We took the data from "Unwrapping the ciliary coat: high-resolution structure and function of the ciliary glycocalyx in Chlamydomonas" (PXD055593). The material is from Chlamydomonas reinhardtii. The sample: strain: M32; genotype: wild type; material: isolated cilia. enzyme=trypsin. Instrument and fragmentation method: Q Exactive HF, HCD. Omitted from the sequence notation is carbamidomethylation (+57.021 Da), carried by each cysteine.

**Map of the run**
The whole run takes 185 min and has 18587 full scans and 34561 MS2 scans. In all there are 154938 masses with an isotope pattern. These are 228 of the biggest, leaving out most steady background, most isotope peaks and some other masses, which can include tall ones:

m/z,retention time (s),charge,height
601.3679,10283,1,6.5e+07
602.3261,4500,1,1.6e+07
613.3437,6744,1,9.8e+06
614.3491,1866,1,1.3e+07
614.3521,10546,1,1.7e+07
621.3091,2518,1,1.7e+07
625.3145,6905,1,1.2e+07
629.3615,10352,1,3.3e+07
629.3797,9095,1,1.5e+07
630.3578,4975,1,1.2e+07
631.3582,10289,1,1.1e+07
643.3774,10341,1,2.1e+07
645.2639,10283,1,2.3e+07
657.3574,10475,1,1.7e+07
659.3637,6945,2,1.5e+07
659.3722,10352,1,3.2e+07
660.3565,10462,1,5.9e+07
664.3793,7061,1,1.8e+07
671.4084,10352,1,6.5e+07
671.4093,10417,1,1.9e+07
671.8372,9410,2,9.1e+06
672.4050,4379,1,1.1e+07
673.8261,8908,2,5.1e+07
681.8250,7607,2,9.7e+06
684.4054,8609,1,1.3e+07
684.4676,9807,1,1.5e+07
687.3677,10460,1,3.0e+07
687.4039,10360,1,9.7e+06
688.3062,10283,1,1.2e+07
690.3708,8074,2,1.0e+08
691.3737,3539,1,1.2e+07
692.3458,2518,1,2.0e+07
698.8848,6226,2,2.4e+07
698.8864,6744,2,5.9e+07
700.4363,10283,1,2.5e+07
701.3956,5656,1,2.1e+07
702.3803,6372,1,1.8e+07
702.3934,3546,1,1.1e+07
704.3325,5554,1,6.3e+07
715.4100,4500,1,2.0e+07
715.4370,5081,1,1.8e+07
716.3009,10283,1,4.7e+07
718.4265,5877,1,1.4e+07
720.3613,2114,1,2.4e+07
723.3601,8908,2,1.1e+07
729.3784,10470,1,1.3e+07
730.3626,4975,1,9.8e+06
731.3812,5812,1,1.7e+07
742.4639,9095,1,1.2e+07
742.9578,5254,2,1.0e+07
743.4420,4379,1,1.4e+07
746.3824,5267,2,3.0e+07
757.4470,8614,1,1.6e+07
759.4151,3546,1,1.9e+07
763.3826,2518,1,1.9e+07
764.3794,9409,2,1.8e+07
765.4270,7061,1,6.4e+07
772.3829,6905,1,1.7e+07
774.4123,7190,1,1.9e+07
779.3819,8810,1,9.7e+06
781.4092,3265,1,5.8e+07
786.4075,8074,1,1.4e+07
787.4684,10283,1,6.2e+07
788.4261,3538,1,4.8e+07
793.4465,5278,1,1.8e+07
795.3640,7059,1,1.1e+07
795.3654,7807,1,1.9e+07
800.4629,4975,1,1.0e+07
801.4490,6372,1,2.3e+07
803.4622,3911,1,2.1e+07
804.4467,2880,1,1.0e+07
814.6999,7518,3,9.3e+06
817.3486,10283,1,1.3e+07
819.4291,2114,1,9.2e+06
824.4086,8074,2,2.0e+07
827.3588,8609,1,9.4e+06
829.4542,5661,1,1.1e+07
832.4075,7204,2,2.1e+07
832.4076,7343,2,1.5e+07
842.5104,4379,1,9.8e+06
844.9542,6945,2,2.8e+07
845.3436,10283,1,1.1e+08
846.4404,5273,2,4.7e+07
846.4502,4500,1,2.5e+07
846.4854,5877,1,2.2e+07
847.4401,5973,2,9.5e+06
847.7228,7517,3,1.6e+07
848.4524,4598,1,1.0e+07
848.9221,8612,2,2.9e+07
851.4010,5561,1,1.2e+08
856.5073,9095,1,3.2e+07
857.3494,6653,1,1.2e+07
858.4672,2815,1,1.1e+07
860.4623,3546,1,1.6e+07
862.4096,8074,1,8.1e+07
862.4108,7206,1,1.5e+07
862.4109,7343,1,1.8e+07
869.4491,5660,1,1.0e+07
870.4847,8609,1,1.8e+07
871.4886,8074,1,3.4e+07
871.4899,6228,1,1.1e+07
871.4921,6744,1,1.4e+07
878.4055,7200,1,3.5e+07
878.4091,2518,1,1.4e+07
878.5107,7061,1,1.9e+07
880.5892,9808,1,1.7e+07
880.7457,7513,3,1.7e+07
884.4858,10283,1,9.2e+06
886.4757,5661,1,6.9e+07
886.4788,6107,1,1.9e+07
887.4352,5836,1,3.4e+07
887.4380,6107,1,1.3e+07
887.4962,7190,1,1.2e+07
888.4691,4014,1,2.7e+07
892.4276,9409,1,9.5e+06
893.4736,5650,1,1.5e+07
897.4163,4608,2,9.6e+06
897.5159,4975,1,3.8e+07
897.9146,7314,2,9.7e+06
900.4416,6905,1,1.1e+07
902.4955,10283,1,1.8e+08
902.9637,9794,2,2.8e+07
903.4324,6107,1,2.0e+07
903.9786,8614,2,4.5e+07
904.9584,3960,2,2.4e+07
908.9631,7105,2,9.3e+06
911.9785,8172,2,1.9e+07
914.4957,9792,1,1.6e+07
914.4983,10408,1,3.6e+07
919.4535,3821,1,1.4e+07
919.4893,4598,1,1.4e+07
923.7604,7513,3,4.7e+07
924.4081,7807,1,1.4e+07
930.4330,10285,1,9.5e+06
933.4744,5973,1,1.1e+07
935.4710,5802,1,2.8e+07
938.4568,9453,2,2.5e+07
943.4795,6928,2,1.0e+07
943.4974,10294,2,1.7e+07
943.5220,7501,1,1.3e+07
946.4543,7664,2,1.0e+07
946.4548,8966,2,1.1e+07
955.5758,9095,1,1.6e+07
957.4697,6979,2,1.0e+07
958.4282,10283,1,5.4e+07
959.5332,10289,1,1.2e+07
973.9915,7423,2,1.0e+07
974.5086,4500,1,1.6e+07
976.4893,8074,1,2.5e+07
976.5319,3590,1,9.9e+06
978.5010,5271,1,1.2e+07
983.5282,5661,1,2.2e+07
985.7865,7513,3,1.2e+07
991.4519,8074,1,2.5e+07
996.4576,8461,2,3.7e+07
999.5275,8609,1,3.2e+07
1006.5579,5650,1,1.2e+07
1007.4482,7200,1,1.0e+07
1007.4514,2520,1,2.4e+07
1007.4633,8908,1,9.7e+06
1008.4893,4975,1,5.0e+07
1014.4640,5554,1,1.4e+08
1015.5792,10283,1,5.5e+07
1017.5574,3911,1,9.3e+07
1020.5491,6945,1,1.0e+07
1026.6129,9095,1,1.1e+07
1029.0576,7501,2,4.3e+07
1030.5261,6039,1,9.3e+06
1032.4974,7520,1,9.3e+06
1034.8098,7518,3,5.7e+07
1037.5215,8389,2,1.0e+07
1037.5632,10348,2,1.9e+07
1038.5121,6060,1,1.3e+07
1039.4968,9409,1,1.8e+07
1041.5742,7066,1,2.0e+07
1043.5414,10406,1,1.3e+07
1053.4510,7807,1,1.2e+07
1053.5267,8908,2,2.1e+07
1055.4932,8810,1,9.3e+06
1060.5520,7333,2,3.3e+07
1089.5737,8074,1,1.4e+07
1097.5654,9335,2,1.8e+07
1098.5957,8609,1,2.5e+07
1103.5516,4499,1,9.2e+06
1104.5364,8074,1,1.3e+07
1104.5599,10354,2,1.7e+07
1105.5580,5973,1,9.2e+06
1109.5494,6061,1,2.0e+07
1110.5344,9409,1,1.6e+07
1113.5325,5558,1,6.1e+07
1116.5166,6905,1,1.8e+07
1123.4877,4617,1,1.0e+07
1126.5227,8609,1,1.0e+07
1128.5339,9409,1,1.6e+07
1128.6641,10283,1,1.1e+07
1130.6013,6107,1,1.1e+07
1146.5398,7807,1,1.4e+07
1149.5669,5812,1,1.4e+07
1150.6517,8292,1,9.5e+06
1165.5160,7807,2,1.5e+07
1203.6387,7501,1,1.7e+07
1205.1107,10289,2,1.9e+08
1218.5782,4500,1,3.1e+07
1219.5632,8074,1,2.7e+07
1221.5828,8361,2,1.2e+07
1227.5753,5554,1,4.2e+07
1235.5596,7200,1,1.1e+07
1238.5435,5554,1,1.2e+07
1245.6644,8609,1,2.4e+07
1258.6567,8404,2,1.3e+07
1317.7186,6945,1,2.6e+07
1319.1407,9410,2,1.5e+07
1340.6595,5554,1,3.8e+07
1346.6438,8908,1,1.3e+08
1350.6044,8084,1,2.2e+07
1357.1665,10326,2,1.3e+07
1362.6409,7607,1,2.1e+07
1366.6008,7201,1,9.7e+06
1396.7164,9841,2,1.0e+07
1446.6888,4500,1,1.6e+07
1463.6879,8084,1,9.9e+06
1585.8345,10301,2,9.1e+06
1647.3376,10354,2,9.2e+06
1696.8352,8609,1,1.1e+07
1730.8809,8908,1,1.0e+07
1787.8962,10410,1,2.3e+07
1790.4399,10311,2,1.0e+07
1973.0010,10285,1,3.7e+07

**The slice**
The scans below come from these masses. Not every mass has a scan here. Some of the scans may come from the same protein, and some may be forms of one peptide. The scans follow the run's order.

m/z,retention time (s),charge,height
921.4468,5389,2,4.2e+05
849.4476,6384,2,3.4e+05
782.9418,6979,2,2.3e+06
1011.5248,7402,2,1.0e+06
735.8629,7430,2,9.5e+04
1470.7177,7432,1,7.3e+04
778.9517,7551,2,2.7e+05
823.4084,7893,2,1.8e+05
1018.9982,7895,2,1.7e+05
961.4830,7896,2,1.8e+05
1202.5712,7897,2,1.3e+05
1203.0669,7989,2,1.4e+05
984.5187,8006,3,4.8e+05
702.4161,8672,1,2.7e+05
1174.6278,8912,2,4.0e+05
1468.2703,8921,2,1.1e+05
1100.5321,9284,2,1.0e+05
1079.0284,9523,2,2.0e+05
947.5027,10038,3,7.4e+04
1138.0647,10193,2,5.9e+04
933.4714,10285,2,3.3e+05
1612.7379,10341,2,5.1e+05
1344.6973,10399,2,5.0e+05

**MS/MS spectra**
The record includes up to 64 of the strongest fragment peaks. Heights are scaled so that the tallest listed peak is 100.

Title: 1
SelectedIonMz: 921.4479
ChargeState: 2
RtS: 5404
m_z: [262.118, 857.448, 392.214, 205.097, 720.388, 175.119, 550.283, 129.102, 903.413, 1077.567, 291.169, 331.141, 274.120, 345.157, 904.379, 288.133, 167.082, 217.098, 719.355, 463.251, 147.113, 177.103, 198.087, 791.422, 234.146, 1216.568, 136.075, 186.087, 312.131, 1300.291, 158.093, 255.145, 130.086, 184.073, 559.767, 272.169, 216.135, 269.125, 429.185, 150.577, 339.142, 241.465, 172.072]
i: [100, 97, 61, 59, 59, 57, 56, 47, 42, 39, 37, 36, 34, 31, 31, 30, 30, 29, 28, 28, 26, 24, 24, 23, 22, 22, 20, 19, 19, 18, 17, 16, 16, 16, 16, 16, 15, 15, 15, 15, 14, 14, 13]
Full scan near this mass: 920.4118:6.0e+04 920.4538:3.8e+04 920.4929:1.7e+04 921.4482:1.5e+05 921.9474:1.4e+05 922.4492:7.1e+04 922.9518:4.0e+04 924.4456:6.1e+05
What each peak is: y1 at 147.113; y2 at 234.146; y3 at 291.169; y4 at 392.214; y5 at 463.251; y6 at 550.283; y8 at 720.388; y9 at 791.422; b2 at 205.097; b3 at 262.118; y1-H2O at 129.102; y1-NH3 at 130.086; y2-H2O at 216.135; b6-H2O at 429.185; a2 at 177.103; int. GGG at 172.072; int. GGA at 186.087
First choice: FGGAGGGGGFGGTAAGLSATGSK [0.99]

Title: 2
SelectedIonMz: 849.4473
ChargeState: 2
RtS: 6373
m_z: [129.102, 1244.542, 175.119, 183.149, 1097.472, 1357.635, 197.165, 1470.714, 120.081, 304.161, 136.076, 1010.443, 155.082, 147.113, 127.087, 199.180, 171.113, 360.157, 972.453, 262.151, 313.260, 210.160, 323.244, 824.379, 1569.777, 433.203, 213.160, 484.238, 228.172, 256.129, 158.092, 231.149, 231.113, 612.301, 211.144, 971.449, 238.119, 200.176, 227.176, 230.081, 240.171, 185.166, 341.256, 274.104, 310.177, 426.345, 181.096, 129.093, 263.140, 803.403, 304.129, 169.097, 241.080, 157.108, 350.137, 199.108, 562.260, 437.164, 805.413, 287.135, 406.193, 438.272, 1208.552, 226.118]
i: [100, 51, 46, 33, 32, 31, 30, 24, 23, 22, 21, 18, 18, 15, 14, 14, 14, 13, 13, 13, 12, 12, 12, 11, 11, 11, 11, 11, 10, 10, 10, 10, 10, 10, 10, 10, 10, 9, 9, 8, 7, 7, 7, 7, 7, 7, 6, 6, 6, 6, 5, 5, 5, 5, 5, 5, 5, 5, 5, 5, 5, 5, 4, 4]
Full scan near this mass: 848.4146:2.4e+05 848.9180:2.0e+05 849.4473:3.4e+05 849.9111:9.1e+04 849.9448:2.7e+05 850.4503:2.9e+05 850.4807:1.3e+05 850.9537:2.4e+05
What each peak is: y1 at 175.119; y2 at 304.161; y3 at 433.203; y6 at 824.379; y8 at 1010.443; y9 at 1097.472; y10 at 1244.542; y11 at 1357.635; y12 at 1470.714; y13 at 1569.777; b2 at 228.172; b3 at 341.256; y1-H2O at 157.108; y1-NH3 at 158.092; y2-NH3 at 287.135; b2-H2O at 210.160; b2-NH3 at 211.144; b3-H2O at 323.244; a2 at 200.176; a3 at 313.260; int. VL-CO at 185.166; int. LL-CO at 199.180; int. VL at 213.160; int. LL at 227.176; int. YV at 263.140; int. SGE at 274.104; int. GEY at 350.137; int. SGEY at 437.164; immonium F at 120.081; immonium Y at 136.076
First choice: KVLLFSGEYVEEER [0.99]

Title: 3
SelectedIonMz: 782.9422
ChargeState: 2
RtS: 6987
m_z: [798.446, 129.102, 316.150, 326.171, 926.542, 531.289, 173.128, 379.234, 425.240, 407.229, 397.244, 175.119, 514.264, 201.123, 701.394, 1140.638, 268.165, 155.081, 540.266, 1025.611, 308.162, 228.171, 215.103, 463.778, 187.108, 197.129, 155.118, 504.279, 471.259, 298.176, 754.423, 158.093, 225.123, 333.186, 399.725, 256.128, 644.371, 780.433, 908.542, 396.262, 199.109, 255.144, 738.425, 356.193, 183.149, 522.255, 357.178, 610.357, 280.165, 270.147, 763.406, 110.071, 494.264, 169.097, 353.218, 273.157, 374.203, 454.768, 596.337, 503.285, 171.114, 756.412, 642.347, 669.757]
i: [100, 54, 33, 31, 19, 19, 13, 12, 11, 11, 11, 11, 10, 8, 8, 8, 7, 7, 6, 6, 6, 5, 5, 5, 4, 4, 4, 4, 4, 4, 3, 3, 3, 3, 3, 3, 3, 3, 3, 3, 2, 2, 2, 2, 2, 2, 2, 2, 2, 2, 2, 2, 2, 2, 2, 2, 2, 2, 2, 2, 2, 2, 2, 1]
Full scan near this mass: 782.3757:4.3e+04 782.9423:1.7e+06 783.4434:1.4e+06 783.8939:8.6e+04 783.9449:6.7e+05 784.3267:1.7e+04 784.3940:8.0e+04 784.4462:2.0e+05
What each peak is: y1 at 175.119; y3 at 333.186; y5 at 531.289; y6 at 644.371; y7 at 701.394; y8 at 798.446; y8(2+) at 399.725; y9 at 926.542; y9(2+) at 463.778; y10 at 1025.611; y11 at 1140.638; b2 at 225.123; b3 at 326.171; b4 at 425.240; b5 at 540.266; y1-NH3 at 158.093; y5-NH3 at 514.264; y8-H2O at 780.433; y9-H2O(2+) at 454.768; b3-H2O at 308.162; b4-H2O at 407.229; b5-H2O at 522.255; a2 at 197.129; a3 at 298.176; a4 at 397.244; int. PG at 155.081; int. GL at 171.114; int. TV-CO at 173.128; int. VD-CO at 187.108; int. PT at 199.109; int. TV at 201.123; int. VD at 215.103; int. VK at 228.171; int. PTG at 256.128; int. PGL at 268.165; int. TVD at 316.150; int. PTGT at 357.178; int. KPGL at 396.262
First choice: [Gln->pyro-Glu]-QLTVDVKPGLPTGTR [0.99]

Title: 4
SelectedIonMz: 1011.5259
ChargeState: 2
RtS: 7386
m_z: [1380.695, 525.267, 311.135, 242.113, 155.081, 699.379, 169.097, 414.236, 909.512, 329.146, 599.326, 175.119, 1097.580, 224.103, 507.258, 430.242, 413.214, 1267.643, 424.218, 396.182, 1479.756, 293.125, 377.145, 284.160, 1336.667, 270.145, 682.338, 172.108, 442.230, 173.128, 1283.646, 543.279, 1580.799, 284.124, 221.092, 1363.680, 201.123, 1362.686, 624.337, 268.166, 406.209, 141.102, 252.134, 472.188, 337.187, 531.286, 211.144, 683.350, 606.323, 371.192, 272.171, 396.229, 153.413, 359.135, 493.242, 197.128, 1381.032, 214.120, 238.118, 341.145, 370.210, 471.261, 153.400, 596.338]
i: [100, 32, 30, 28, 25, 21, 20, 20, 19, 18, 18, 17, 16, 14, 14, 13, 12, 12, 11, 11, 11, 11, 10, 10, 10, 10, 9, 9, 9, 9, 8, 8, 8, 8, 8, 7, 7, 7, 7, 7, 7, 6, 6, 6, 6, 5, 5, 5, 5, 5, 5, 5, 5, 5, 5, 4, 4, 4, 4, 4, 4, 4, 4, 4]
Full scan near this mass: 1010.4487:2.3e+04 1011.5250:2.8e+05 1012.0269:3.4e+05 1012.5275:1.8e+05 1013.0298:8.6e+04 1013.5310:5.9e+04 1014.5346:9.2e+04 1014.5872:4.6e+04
What each peak is: y1 at 175.119; y4 at 430.242; y5 at 531.286; y7 at 699.379; y9 at 909.512; y11 at 1097.580; y13 at 1283.646; y14 at 1380.695; y15 at 1479.756; y16 at 1580.799; b2 at 155.081; b3 at 242.113; b4 at 329.146; b5 at 442.230; b6 at 543.279; y4-NH3 at 413.214; y14-H2O at 1362.686; y14-NH3 at 1363.680; y14-NH3(2+) at 682.338; b3-H2O at 224.103; b4-H2O at 311.135; b5-H2O at 424.218; b6-H2O at 525.267; b7-H2O at 624.337; a3 at 214.120; a5 at 414.236; int. PA-CO at 141.102; int. PA at 169.097; int. SL-CO at 173.128; int. VP at 197.128; int. SL at 201.123; int. PL at 211.144; int. PAT-H2O at 252.134; int. PAT at 270.145; int. PGE at 284.124; int. PGEG at 341.145; int. PGEGM at 472.188
First choice: PGSSLTVPGEGMPLPATPSAR [0.99]

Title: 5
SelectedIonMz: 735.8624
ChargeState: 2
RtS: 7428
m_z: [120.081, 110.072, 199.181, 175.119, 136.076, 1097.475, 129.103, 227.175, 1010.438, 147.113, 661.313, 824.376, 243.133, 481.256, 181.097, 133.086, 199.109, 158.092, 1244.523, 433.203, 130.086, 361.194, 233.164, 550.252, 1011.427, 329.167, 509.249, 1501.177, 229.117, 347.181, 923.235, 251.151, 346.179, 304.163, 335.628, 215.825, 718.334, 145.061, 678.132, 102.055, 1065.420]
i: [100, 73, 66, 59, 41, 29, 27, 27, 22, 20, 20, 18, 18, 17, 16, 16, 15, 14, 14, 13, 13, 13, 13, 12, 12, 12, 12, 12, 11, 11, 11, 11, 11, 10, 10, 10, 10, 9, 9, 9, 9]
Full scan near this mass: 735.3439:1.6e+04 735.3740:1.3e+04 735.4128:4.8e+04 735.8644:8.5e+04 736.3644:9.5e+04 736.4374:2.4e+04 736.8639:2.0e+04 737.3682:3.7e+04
Compared with scan 2, this peptide measures about 227.17 Da lighter. The peaks in common include scan 2's y1, y2, y3, y6, y8, y9 and y10.
What each peak is: y1 at 175.119; y2 at 304.163; y3 at 433.203; y5 at 661.313; y6 at 824.376; y8 at 1010.438; y9 at 1097.475; y10 at 1244.523; b2 at 227.175; y1-NH3 at 158.092; a2 at 199.181; int. SG at 145.061; int. VE at 229.117; immonium E at 102.055; immonium F at 120.081; immonium Y at 136.076
First choice: LLFSGEYVEEER [0.99]

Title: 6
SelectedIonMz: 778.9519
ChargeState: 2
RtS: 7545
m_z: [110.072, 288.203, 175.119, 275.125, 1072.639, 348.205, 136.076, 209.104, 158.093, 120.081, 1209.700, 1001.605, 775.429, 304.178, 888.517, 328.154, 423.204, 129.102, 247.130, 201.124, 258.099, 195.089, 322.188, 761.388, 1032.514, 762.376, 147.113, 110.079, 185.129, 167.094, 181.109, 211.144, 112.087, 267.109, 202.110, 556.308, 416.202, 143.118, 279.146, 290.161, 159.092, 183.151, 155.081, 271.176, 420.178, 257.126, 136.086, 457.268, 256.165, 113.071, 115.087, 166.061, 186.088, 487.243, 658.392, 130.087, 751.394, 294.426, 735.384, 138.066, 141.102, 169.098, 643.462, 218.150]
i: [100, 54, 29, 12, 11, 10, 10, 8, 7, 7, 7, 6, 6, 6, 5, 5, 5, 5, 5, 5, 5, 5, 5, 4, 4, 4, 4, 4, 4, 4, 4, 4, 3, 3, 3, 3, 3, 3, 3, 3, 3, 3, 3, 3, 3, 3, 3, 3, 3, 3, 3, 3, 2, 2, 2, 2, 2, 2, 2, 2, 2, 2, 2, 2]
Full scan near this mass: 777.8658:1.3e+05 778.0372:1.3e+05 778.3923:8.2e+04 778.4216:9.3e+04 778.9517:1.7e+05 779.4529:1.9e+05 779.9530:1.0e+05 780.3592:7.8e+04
What each peak is: y1 at 175.119; y2 at 288.203; y7 at 775.429; y8 at 888.517; y9 at 1001.605; y10 at 1072.639; y11 at 1209.700; b2 at 211.144; b3 at 348.205; b5 at 556.308; y1-NH3 at 158.093; y2-NH3 at 271.176; a2 at 183.151; int. HA-CO at 181.109; int. AL at 185.129; int. HA at 209.104; int. HH-CO at 247.130; int. HH at 275.125; int. HAL at 322.188; immonium H at 110.072; immonium R-NH3 at 112.087
First choice: PLHHALIGTTLDIR [0.99]

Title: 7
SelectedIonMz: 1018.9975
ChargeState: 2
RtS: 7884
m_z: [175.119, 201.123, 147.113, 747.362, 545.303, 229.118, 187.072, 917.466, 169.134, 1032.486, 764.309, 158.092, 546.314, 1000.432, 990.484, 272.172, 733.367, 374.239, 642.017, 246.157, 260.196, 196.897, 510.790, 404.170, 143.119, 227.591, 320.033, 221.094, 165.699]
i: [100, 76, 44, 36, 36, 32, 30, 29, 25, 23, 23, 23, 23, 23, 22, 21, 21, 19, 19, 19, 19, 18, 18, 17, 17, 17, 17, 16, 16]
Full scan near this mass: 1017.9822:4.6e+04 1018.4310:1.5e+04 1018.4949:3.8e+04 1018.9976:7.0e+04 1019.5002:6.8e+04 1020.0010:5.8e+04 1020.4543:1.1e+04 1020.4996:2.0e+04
What each peak is: y1 at 147.113; y2 at 260.196; y4 at 374.239; y6 at 545.303; y8 at 747.362; y10 at 917.466; y11 at 1032.486; b2 at 229.118; b7 at 764.309; a2 at 201.123; int. GE at 187.072; int. YG at 221.094
First choice: DLYGEDALKDGISDGNGGLK [0.90]

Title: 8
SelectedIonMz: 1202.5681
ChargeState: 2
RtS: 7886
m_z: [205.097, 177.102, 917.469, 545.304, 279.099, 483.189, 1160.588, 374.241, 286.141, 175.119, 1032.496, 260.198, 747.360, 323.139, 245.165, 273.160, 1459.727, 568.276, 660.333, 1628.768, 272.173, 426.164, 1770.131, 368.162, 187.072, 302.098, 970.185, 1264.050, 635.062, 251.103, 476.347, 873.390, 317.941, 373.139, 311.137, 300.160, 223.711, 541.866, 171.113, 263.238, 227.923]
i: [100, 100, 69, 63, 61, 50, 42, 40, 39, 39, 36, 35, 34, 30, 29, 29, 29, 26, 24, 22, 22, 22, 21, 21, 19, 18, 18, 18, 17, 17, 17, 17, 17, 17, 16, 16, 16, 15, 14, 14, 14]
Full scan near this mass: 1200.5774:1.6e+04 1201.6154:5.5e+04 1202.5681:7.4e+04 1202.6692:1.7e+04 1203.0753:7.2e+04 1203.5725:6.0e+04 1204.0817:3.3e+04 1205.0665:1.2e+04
Compared with scan 7, the neutral mass is about 367.14 Da heavier. Shared peaks include scan 7's y2, y4, y6, y8, y10 and y11.
What each peak is: y2 at 260.198; y4 at 374.241; y6 at 545.304; y7 at 660.333; y8 at 747.360; y10 at 917.469; y11 at 1032.496; y12 at 1160.588; y15 at 1459.727; b2 at 205.097; b3 at 368.162; b4 at 483.189; y17-NH3 at 1628.768; a2 at 177.102; int. GI at 171.113; int. GE at 187.072; int. YD-CO at 251.103; int. YD at 279.099; int. DGI at 286.141; int. GED at 302.098; int. FY at 311.137; int. FYD at 426.164
First choice: GFYDLYGEDALKDGISDGNGGLK [0.99]

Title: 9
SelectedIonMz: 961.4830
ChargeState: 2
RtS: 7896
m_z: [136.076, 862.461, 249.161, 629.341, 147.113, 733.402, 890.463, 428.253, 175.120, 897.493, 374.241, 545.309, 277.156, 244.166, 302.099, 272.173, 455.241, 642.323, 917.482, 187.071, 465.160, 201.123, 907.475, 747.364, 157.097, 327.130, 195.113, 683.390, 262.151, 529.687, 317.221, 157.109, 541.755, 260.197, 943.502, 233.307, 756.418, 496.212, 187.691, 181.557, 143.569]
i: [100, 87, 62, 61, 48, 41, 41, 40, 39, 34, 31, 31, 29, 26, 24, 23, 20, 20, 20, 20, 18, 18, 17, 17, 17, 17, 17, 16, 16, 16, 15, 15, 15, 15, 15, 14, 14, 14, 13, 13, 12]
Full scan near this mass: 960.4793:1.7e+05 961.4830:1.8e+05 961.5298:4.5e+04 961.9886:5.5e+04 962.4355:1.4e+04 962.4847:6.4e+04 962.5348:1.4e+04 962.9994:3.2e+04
Compared with scan 7, the neutral mass is about 115.03 Da lighter. Recurring here: that scan's y1, y2, y4, y6 and y8.
What each peak is: y1 at 147.113; y2 at 260.197; y3 at 317.221; y4 at 374.241; y6 at 545.309; y8 at 747.364; b2 at 277.156; b8 at 890.463; y7-H2O at 642.323; a2 at 249.161; int. GED at 302.099; int. DALK at 428.253; int. YGED at 465.160; immonium Y at 136.076
First choice: LYGEDALKDGISDGNGGLK [0.99]

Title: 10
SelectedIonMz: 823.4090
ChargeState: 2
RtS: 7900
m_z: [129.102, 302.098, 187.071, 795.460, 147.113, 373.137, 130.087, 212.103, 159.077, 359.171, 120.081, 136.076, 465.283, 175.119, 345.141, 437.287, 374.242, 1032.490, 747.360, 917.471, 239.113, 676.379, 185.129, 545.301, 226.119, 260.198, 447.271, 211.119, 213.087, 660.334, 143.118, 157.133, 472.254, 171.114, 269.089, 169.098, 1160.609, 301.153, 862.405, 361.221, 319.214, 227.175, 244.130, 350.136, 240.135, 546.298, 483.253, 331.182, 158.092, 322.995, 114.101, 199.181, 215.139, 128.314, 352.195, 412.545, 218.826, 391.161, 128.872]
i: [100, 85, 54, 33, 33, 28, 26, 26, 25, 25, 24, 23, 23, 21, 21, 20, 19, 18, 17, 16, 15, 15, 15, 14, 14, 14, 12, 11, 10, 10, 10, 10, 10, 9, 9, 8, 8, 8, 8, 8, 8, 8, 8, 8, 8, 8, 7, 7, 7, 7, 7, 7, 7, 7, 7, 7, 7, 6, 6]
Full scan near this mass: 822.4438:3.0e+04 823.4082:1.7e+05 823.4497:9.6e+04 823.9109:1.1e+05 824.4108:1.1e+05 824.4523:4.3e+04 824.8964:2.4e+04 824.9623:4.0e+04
Relative to scan 9, the neutral mass is about 276.15 Da lighter. The peaks in common include that scan's y1, y2, y4, y6 and y8.
What each peak is: y1 at 147.113; y2 at 260.198; y4 at 374.242; y6 at 545.301; y7 at 660.334; y8 at 747.360; y10 at 917.471; y11 at 1032.490; y12 at 1160.609; b2 at 187.071; b3 at 302.098; b4 at 373.137; y1-H2O at 129.102; y1-NH3 at 130.087; a2 at 159.077; a4 at 345.141; int. KDG at 301.153
First choice: GEDALKDGISDGNGGLK [0.99]

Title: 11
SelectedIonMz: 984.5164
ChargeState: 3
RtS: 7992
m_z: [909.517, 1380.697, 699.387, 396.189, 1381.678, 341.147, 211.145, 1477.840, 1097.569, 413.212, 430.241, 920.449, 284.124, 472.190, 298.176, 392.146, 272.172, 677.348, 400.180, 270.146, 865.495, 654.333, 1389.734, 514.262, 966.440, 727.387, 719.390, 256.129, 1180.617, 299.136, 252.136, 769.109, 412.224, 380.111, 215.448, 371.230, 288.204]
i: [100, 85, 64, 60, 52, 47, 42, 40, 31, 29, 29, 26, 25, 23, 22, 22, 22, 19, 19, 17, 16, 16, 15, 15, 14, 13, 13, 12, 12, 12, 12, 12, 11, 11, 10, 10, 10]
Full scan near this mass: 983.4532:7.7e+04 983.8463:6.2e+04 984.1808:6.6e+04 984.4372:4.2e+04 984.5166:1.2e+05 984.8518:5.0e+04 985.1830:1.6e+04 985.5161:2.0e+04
What each peak is: y4 at 430.241; y7 at 699.387; y9 at 909.517; y11 at 1097.569; y14 at 1380.697; y4-NH3 at 413.212; y5-NH3 at 514.262; int. PAT-H2O at 252.136; int. PSA at 256.129; int. PAT at 270.146; int. PGE at 284.124; int. PIS at 298.176; int. PGEG at 341.147; int. PGEGM at 472.190
First choice: VPISDIM[Oxidation]RPGSSLTVPGEGMPLPATPSAR as its M+2 isotope [0.60]

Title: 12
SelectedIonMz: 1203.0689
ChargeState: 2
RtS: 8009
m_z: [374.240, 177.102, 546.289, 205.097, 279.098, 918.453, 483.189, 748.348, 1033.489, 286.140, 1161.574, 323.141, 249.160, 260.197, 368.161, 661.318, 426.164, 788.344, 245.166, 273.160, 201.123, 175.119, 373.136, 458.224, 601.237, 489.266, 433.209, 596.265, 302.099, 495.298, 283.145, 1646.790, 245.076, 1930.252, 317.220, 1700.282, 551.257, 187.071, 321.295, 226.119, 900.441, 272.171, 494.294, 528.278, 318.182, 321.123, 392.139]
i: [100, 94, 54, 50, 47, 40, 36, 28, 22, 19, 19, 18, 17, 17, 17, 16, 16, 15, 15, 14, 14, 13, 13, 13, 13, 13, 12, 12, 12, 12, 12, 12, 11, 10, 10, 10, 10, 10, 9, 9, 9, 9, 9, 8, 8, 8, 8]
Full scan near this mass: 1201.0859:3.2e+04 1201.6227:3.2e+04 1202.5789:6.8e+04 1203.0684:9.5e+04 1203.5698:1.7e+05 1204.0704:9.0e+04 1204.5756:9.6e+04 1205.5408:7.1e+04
Relative to scan 8, this peptide measures about 1.00 Da heavier. Recurring here: that scan's b2, b3, b4, y2 and y4. Moved by the same mass: that scan's y8 to 748.348, y10 to 918.453, y11 to 1033.489, y12 to 1161.574.
What each peak is: y2 at 260.197; y3 at 317.220; y4 at 374.240; y5 at 489.266; y6 at 546.289; y7 at 661.318; y8 at 748.348; y10 at 918.453; y11 at 1033.489; y12 at 1161.574; y17 at 1646.790; b2 at 205.097; b3 at 368.161; b4 at 483.189; y10-H2O at 900.441; a2 at 177.102; int. GE at 187.071; int. IS at 201.123; int. ED at 245.076; int. YD at 279.098; int. DGI at 286.140; int. GED at 302.099; int. GEDA at 373.136; int. FYD at 426.164
First choice: GFYDLYGEDALKDGISDGN[Deamidated]GGLK [0.99]

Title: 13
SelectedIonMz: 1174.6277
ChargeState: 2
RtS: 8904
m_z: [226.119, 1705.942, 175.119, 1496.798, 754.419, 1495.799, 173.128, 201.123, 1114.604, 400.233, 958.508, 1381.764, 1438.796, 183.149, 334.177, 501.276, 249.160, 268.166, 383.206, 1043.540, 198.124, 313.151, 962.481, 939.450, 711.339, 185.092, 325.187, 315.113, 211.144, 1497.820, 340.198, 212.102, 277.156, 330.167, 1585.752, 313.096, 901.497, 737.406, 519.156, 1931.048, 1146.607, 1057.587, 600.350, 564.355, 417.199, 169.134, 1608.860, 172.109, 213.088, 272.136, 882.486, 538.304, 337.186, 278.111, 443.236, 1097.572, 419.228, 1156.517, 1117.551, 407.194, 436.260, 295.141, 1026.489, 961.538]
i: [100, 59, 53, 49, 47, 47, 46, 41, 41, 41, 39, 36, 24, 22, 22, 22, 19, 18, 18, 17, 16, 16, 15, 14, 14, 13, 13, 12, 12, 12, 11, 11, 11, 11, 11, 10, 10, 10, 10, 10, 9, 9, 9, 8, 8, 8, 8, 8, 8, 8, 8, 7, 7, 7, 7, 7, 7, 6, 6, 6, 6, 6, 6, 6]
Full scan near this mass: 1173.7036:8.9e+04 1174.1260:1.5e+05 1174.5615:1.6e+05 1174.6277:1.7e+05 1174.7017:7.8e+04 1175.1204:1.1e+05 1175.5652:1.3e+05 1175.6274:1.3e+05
What each peak is: y1 at 175.119; y3 at 400.233; y4 at 501.276; y5 at 600.350; y7 at 754.419; y8 at 901.497; y9 at 958.508; y10 at 1057.587; y11 at 1114.604; y14 at 1381.764; y15 at 1438.796; y16 at 1495.799; y17 at 1608.860; y18 at 1705.942; y20 at 1931.048; b2 at 201.123; b3 at 330.167; b4 at 417.199; y3-NH3 at 383.206; y7-NH3 at 737.406; y11-NH3 at 1097.572; a2 at 173.128; int. PL-CO at 183.149; int. SP at 185.092; int. PQ-CO at 198.124; int. PL at 211.144; int. GGP at 212.102; int. PQ at 226.119; int. PLG at 268.166; int. SPQ-H2O at 295.141; int. SPQ at 313.151; int. PLGG at 325.187; y16 13C at 1496.798
First choice: SLESPQPLGGPGLGVGFPGVTPQR as its M+1 isotope [0.98]

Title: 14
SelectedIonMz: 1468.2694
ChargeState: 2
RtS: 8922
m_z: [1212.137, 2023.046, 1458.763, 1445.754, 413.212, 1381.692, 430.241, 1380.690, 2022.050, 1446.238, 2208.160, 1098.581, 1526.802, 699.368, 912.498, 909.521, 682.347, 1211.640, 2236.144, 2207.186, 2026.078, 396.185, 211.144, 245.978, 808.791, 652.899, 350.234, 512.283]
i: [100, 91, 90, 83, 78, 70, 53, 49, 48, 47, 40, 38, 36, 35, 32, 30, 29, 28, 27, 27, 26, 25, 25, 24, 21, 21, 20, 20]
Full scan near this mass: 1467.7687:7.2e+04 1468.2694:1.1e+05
What each peak is: y4 at 430.241; y7 at 699.368; y9 at 909.521; y14 at 1380.690; y21 at 2022.050; y24(2+) at 1211.640; b8 at 912.498; y4-NH3 at 413.212; y7-NH3 at 682.347; precursor-NH3(2+) at 1458.763; y24(2+) 13C at 1212.137; y14 13C at 1381.692; y21 13C at 2023.046
First choice: VPISDIMRPGSSLTVPGEGMPLPATPSAR as its M+2 isotope [0.60]

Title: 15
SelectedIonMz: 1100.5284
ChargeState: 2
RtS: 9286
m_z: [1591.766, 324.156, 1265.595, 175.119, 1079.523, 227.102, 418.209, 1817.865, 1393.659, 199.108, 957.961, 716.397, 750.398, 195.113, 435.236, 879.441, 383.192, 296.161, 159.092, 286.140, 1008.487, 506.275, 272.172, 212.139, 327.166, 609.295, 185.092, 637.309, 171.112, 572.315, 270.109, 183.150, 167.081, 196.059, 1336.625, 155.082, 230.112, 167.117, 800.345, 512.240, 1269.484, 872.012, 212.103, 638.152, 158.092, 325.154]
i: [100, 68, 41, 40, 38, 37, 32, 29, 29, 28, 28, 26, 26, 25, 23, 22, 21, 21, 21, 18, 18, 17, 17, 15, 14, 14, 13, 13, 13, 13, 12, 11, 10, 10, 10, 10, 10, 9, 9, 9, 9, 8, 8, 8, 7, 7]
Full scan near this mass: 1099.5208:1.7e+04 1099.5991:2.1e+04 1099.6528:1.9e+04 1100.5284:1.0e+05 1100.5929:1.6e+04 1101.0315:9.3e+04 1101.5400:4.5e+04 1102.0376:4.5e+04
What each peak is: y1 at 175.119; y3 at 435.236; y4 at 506.275; y5 at 637.309; y6 at 750.398; y7 at 879.441; y8 at 1008.487; y9 at 1079.523; y10 at 1265.595; y11 at 1336.625; y12 at 1393.659; y14 at 1591.766; y16 at 1817.865; y17(2+) at 957.961; b2 at 171.112; b3 at 286.140; b4 at 383.192; b6 at 609.295; y1-NH3 at 158.092; y3-NH3 at 418.209; int. PP-CO at 167.117; int. PP at 195.113; int. PT at 199.108; int. TGA-H2O at 212.103; int. PE at 227.102; int. TGA at 230.112; int. GDP at 270.109; int. PPE at 324.156; int. PTGA at 327.166; immonium W at 159.092
First choice: IGDPPEPTGAWAEEIMAPYR [0.99]

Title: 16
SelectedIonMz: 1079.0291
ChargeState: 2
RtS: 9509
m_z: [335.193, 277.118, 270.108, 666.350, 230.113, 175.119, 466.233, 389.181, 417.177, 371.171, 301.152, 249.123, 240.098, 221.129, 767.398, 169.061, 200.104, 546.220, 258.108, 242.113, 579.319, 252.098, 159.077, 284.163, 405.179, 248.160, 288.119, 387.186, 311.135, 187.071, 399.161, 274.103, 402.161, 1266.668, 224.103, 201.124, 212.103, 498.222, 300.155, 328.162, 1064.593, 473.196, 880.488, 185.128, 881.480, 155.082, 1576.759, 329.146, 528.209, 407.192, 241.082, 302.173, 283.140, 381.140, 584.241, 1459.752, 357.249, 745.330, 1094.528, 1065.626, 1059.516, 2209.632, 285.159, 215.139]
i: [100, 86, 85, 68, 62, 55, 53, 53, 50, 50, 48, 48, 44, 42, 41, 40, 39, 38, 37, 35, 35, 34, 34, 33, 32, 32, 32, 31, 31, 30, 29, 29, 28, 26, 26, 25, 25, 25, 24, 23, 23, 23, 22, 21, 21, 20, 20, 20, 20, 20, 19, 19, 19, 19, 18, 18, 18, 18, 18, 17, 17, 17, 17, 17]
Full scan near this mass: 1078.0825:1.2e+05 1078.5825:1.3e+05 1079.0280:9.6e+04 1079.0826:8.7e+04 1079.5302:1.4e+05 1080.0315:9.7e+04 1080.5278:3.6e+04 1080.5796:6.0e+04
What each peak is: y2 at 248.160; y3 at 335.193; y4 at 466.233; y5 at 579.319; y6 at 666.350; y7 at 767.398; y8 at 880.488; y10 at 1064.593; y12 at 1266.668; b2 at 187.071; b3 at 288.119; b2-H2O at 169.061; b3-H2O at 270.108; b4-H2O at 417.177; b5-H2O at 546.220; a2 at 159.077; int. SDA at 274.103; int. LTS-H2O at 284.163; int. DAL at 300.155; int. LTS at 302.173; int. EQA-H2O at 311.135; int. QAQ at 328.162; int. EQA at 329.146; int. SDAL at 387.186; int. AQSD at 402.161; int. FEQ at 405.179
First choice: EGTFEQAQSDALLTSLMSTK [0.99]

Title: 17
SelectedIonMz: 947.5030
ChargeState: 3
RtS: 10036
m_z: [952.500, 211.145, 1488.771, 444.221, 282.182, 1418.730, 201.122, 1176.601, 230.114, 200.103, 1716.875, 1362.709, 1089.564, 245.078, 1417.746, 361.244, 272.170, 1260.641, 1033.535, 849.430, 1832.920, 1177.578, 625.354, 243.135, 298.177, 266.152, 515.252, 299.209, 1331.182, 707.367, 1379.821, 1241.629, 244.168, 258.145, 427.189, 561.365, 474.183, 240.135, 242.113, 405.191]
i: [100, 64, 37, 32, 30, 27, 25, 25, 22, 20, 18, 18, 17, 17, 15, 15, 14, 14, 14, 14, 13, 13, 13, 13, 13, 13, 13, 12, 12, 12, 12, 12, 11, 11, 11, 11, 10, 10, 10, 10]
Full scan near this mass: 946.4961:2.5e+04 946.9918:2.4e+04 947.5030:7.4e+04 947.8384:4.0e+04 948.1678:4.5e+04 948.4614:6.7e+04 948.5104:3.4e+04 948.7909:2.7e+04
What each peak is: y5 at 625.354; y8 at 952.500; y9 at 1089.564; y10 at 1176.601; y13 at 1417.746; y14 at 1488.771; y16 at 1716.875; b2 at 211.145; b3 at 282.182; b24(2+) at 1241.629; int. AQ at 200.103; int. SL at 201.122; int. TQ at 230.114; int. SLG-H2O at 240.135; int. EL at 243.135; int. DE at 245.078; int. SLG at 258.145; int. TQDE at 474.183
First choice: PLAQSLGLTQDEVAGALSHPMVHELAR [0.90]

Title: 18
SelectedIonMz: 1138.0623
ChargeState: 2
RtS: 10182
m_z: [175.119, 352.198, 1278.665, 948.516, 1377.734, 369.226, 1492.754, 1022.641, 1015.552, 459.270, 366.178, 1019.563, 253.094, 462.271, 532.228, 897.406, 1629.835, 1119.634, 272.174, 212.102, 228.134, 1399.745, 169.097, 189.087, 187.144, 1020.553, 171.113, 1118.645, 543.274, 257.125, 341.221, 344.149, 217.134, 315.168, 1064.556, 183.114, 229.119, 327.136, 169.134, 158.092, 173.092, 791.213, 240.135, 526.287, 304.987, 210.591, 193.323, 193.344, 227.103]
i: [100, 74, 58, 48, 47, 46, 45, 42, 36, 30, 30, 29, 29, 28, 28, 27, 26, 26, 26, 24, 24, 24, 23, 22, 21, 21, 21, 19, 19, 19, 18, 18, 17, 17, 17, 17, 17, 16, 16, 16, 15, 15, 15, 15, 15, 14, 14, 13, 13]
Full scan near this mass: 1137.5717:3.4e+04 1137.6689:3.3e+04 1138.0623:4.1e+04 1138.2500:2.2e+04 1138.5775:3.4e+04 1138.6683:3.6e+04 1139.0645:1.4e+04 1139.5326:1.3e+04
What each peak is: y1 at 175.119; y4 at 462.271; y8 at 948.516; y9 at 1019.563; y10 at 1118.645; y11 at 1278.665; y12 at 1377.734; y13 at 1492.754; y14 at 1629.835; b2 at 189.087; b5 at 532.228; b8 at 897.406; y1-NH3 at 158.092; int. LDD at 344.149; int. DLH at 366.178
First choice: TSLDDLHDVCVAPFLESLSR as its M+1 isotope [0.99]

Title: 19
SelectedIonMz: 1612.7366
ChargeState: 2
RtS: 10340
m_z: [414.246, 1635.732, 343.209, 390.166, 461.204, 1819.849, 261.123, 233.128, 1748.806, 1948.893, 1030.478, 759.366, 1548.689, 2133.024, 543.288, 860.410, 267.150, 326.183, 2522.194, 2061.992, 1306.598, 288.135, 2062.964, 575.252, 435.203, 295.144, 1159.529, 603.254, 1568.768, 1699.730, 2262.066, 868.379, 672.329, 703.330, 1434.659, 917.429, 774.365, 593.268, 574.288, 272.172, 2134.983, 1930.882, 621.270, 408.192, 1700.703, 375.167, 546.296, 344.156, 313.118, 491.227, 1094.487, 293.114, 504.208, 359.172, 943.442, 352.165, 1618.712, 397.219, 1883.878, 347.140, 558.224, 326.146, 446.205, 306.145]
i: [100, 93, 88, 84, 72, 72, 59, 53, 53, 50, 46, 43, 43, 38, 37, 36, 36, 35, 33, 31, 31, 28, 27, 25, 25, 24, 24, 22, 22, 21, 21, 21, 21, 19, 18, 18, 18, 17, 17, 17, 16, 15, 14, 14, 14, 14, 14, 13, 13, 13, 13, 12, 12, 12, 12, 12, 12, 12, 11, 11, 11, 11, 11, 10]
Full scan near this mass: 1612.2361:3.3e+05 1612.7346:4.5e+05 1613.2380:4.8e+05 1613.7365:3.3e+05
What each peak is: y3 at 343.209; y4 at 414.246; y5 at 543.288; y6 at 672.329; y7 at 759.366; y8 at 860.410; y10 at 1094.487; y15 at 1699.730; b2 at 295.144; b3 at 352.165; y3-NH3 at 326.183; y4-NH3 at 397.219; y9-CH4SO at 943.442; y10-CH4SO at 1030.478; y11-CH4SO at 1159.529; y12-CH4SO at 1306.598; y13-CH4SO at 1434.659; y14-CH4SO at 1548.689; y15-CH4SO at 1635.732; y16-CH4SO at 1748.806; y17-CH4SO at 1819.849; y18-CH4SO at 1948.893; y20-CH4SO at 2133.024; y21-CH4SO at 2262.066; b4-H2O at 435.203; b6-NH3 at 621.270; a2 at 267.150; int. FGT-H2O at 288.135; int. FGT at 306.145; int. GTAN at 344.156; int. NPY at 375.167; int. PYE at 390.166; int. ANPY at 446.205; int. PYEA at 461.204; int. NPYE at 504.208; int. PYEAL at 574.288; int. PYEALE at 703.330
First choice: FFGTANPYEALEALSNQFESM[Oxidation]TSEEAPAR as its M+1 isotope [0.65]; else FFGTANPYEALEALSN[Deamidated]QFESM[Oxidation]TSEEAPAR [0.15]; else FFGTAN[Deamidated]PYEALEALSNQFESM[Oxidation]TSEEAPAR [0.05]

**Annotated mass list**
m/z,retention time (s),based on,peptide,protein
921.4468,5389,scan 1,FGGAGGGGGFGGTAAGLSATGSK,EF-hand domain-containing protein (A8HNF2)
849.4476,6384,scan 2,KVLLFSGEYVEEER,Uncharacterized protein (A8IKR9)
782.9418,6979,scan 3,[Gln->pyro-Glu]-QLTVDVKPGLPTGTR,Uncharacterized protein (A8IKR9)
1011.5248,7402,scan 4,PGSSLTVPGEGMPLPATPSAR,Uncharacterized protein (A8IKR9)
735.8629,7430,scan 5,LLFSGEYVEEER,Uncharacterized protein (A8IKR9)
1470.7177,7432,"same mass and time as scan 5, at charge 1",LLFSGEYVEEER,Uncharacterized protein (A8IKR9)
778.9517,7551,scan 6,PLHHALIGTTLDIR,Uncharacterized protein (A8IKR9)
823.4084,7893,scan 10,GEDALKDGISDGNGGLK,Uncharacterized protein (A8IKR9)
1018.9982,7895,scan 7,DLYGEDALKDGISDGNGGLK,Uncharacterized protein (A8IKR9)
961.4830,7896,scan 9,LYGEDALKDGISDGNGGLK,Uncharacterized protein (A8IKR9)
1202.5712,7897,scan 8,GFYDLYGEDALKDGISDGNGGLK,Uncharacterized protein (A8IKR9)
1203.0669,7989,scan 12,GFYDLYGEDALKDGISDGN[Deamidated]GGLK,Uncharacterized protein (A8IKR9)
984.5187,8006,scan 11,VPISDIM[Oxidation]RPGSSLTVPGEGMPLPATPSAR as its M+2 isotope (uncertain),"Uncharacterized protein (A8IKR9), if the peptide is right"
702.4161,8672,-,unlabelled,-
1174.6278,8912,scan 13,SLESPQPLGGPGLGVGFPGVTPQR as its M+1 isotope,EF-hand domain-containing protein (A8HNF2)
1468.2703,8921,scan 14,VPISDIMRPGSSLTVPGEGMPLPATPSAR as its M+2 isotope (uncertain),"Uncharacterized protein (A8IKR9), if the peptide is right"
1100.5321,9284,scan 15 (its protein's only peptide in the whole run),IGDPPEPTGAWAEEIMAPYR,DJ-1/PfpI domain-containing protein (A8JFZ4) (rests on one peptide)
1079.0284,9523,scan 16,EGTFEQAQSDALLTSLMSTK,EF-hand domain-containing protein (A8HNF2)
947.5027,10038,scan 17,PLAQSLGLTQDEVAGALSHPMVHELAR,EF-hand domain-containing protein (A8HNF2)
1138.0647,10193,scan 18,TSLDDLHDVCVAPFLESLSR as its M+1 isotope,EF-hand domain-containing protein (A8HNF2)
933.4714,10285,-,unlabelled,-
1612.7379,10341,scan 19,FFGTANPYEALEALSNQFESM[Oxidation]TSEEAPAR as its M+1 isotope (uncertain),Uncharacterized protein (A8IKR9)
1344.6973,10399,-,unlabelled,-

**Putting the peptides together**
- Scans 1, 13, 16, 17 and 18: 5 peptides of EF-hand domain-containing protein (CHLRE_01g051050v5, A8HNF2). These scans cover residues 149-172, 202-221, 317-343, 509-528 and 583-605 of its 758 residues.
- Scans 2, 3, 4, 5, 6, 7, 8, 9, 10, 12 and 19: 10 peptides of Uncharacterized protein (CHLRE_12g511050v5, A8IKR9). These scans cover residues 64-86, 105-133, 161-189, 233-246 and 263-283 of its 346 residues. Scans 11 and 14 may belong here too.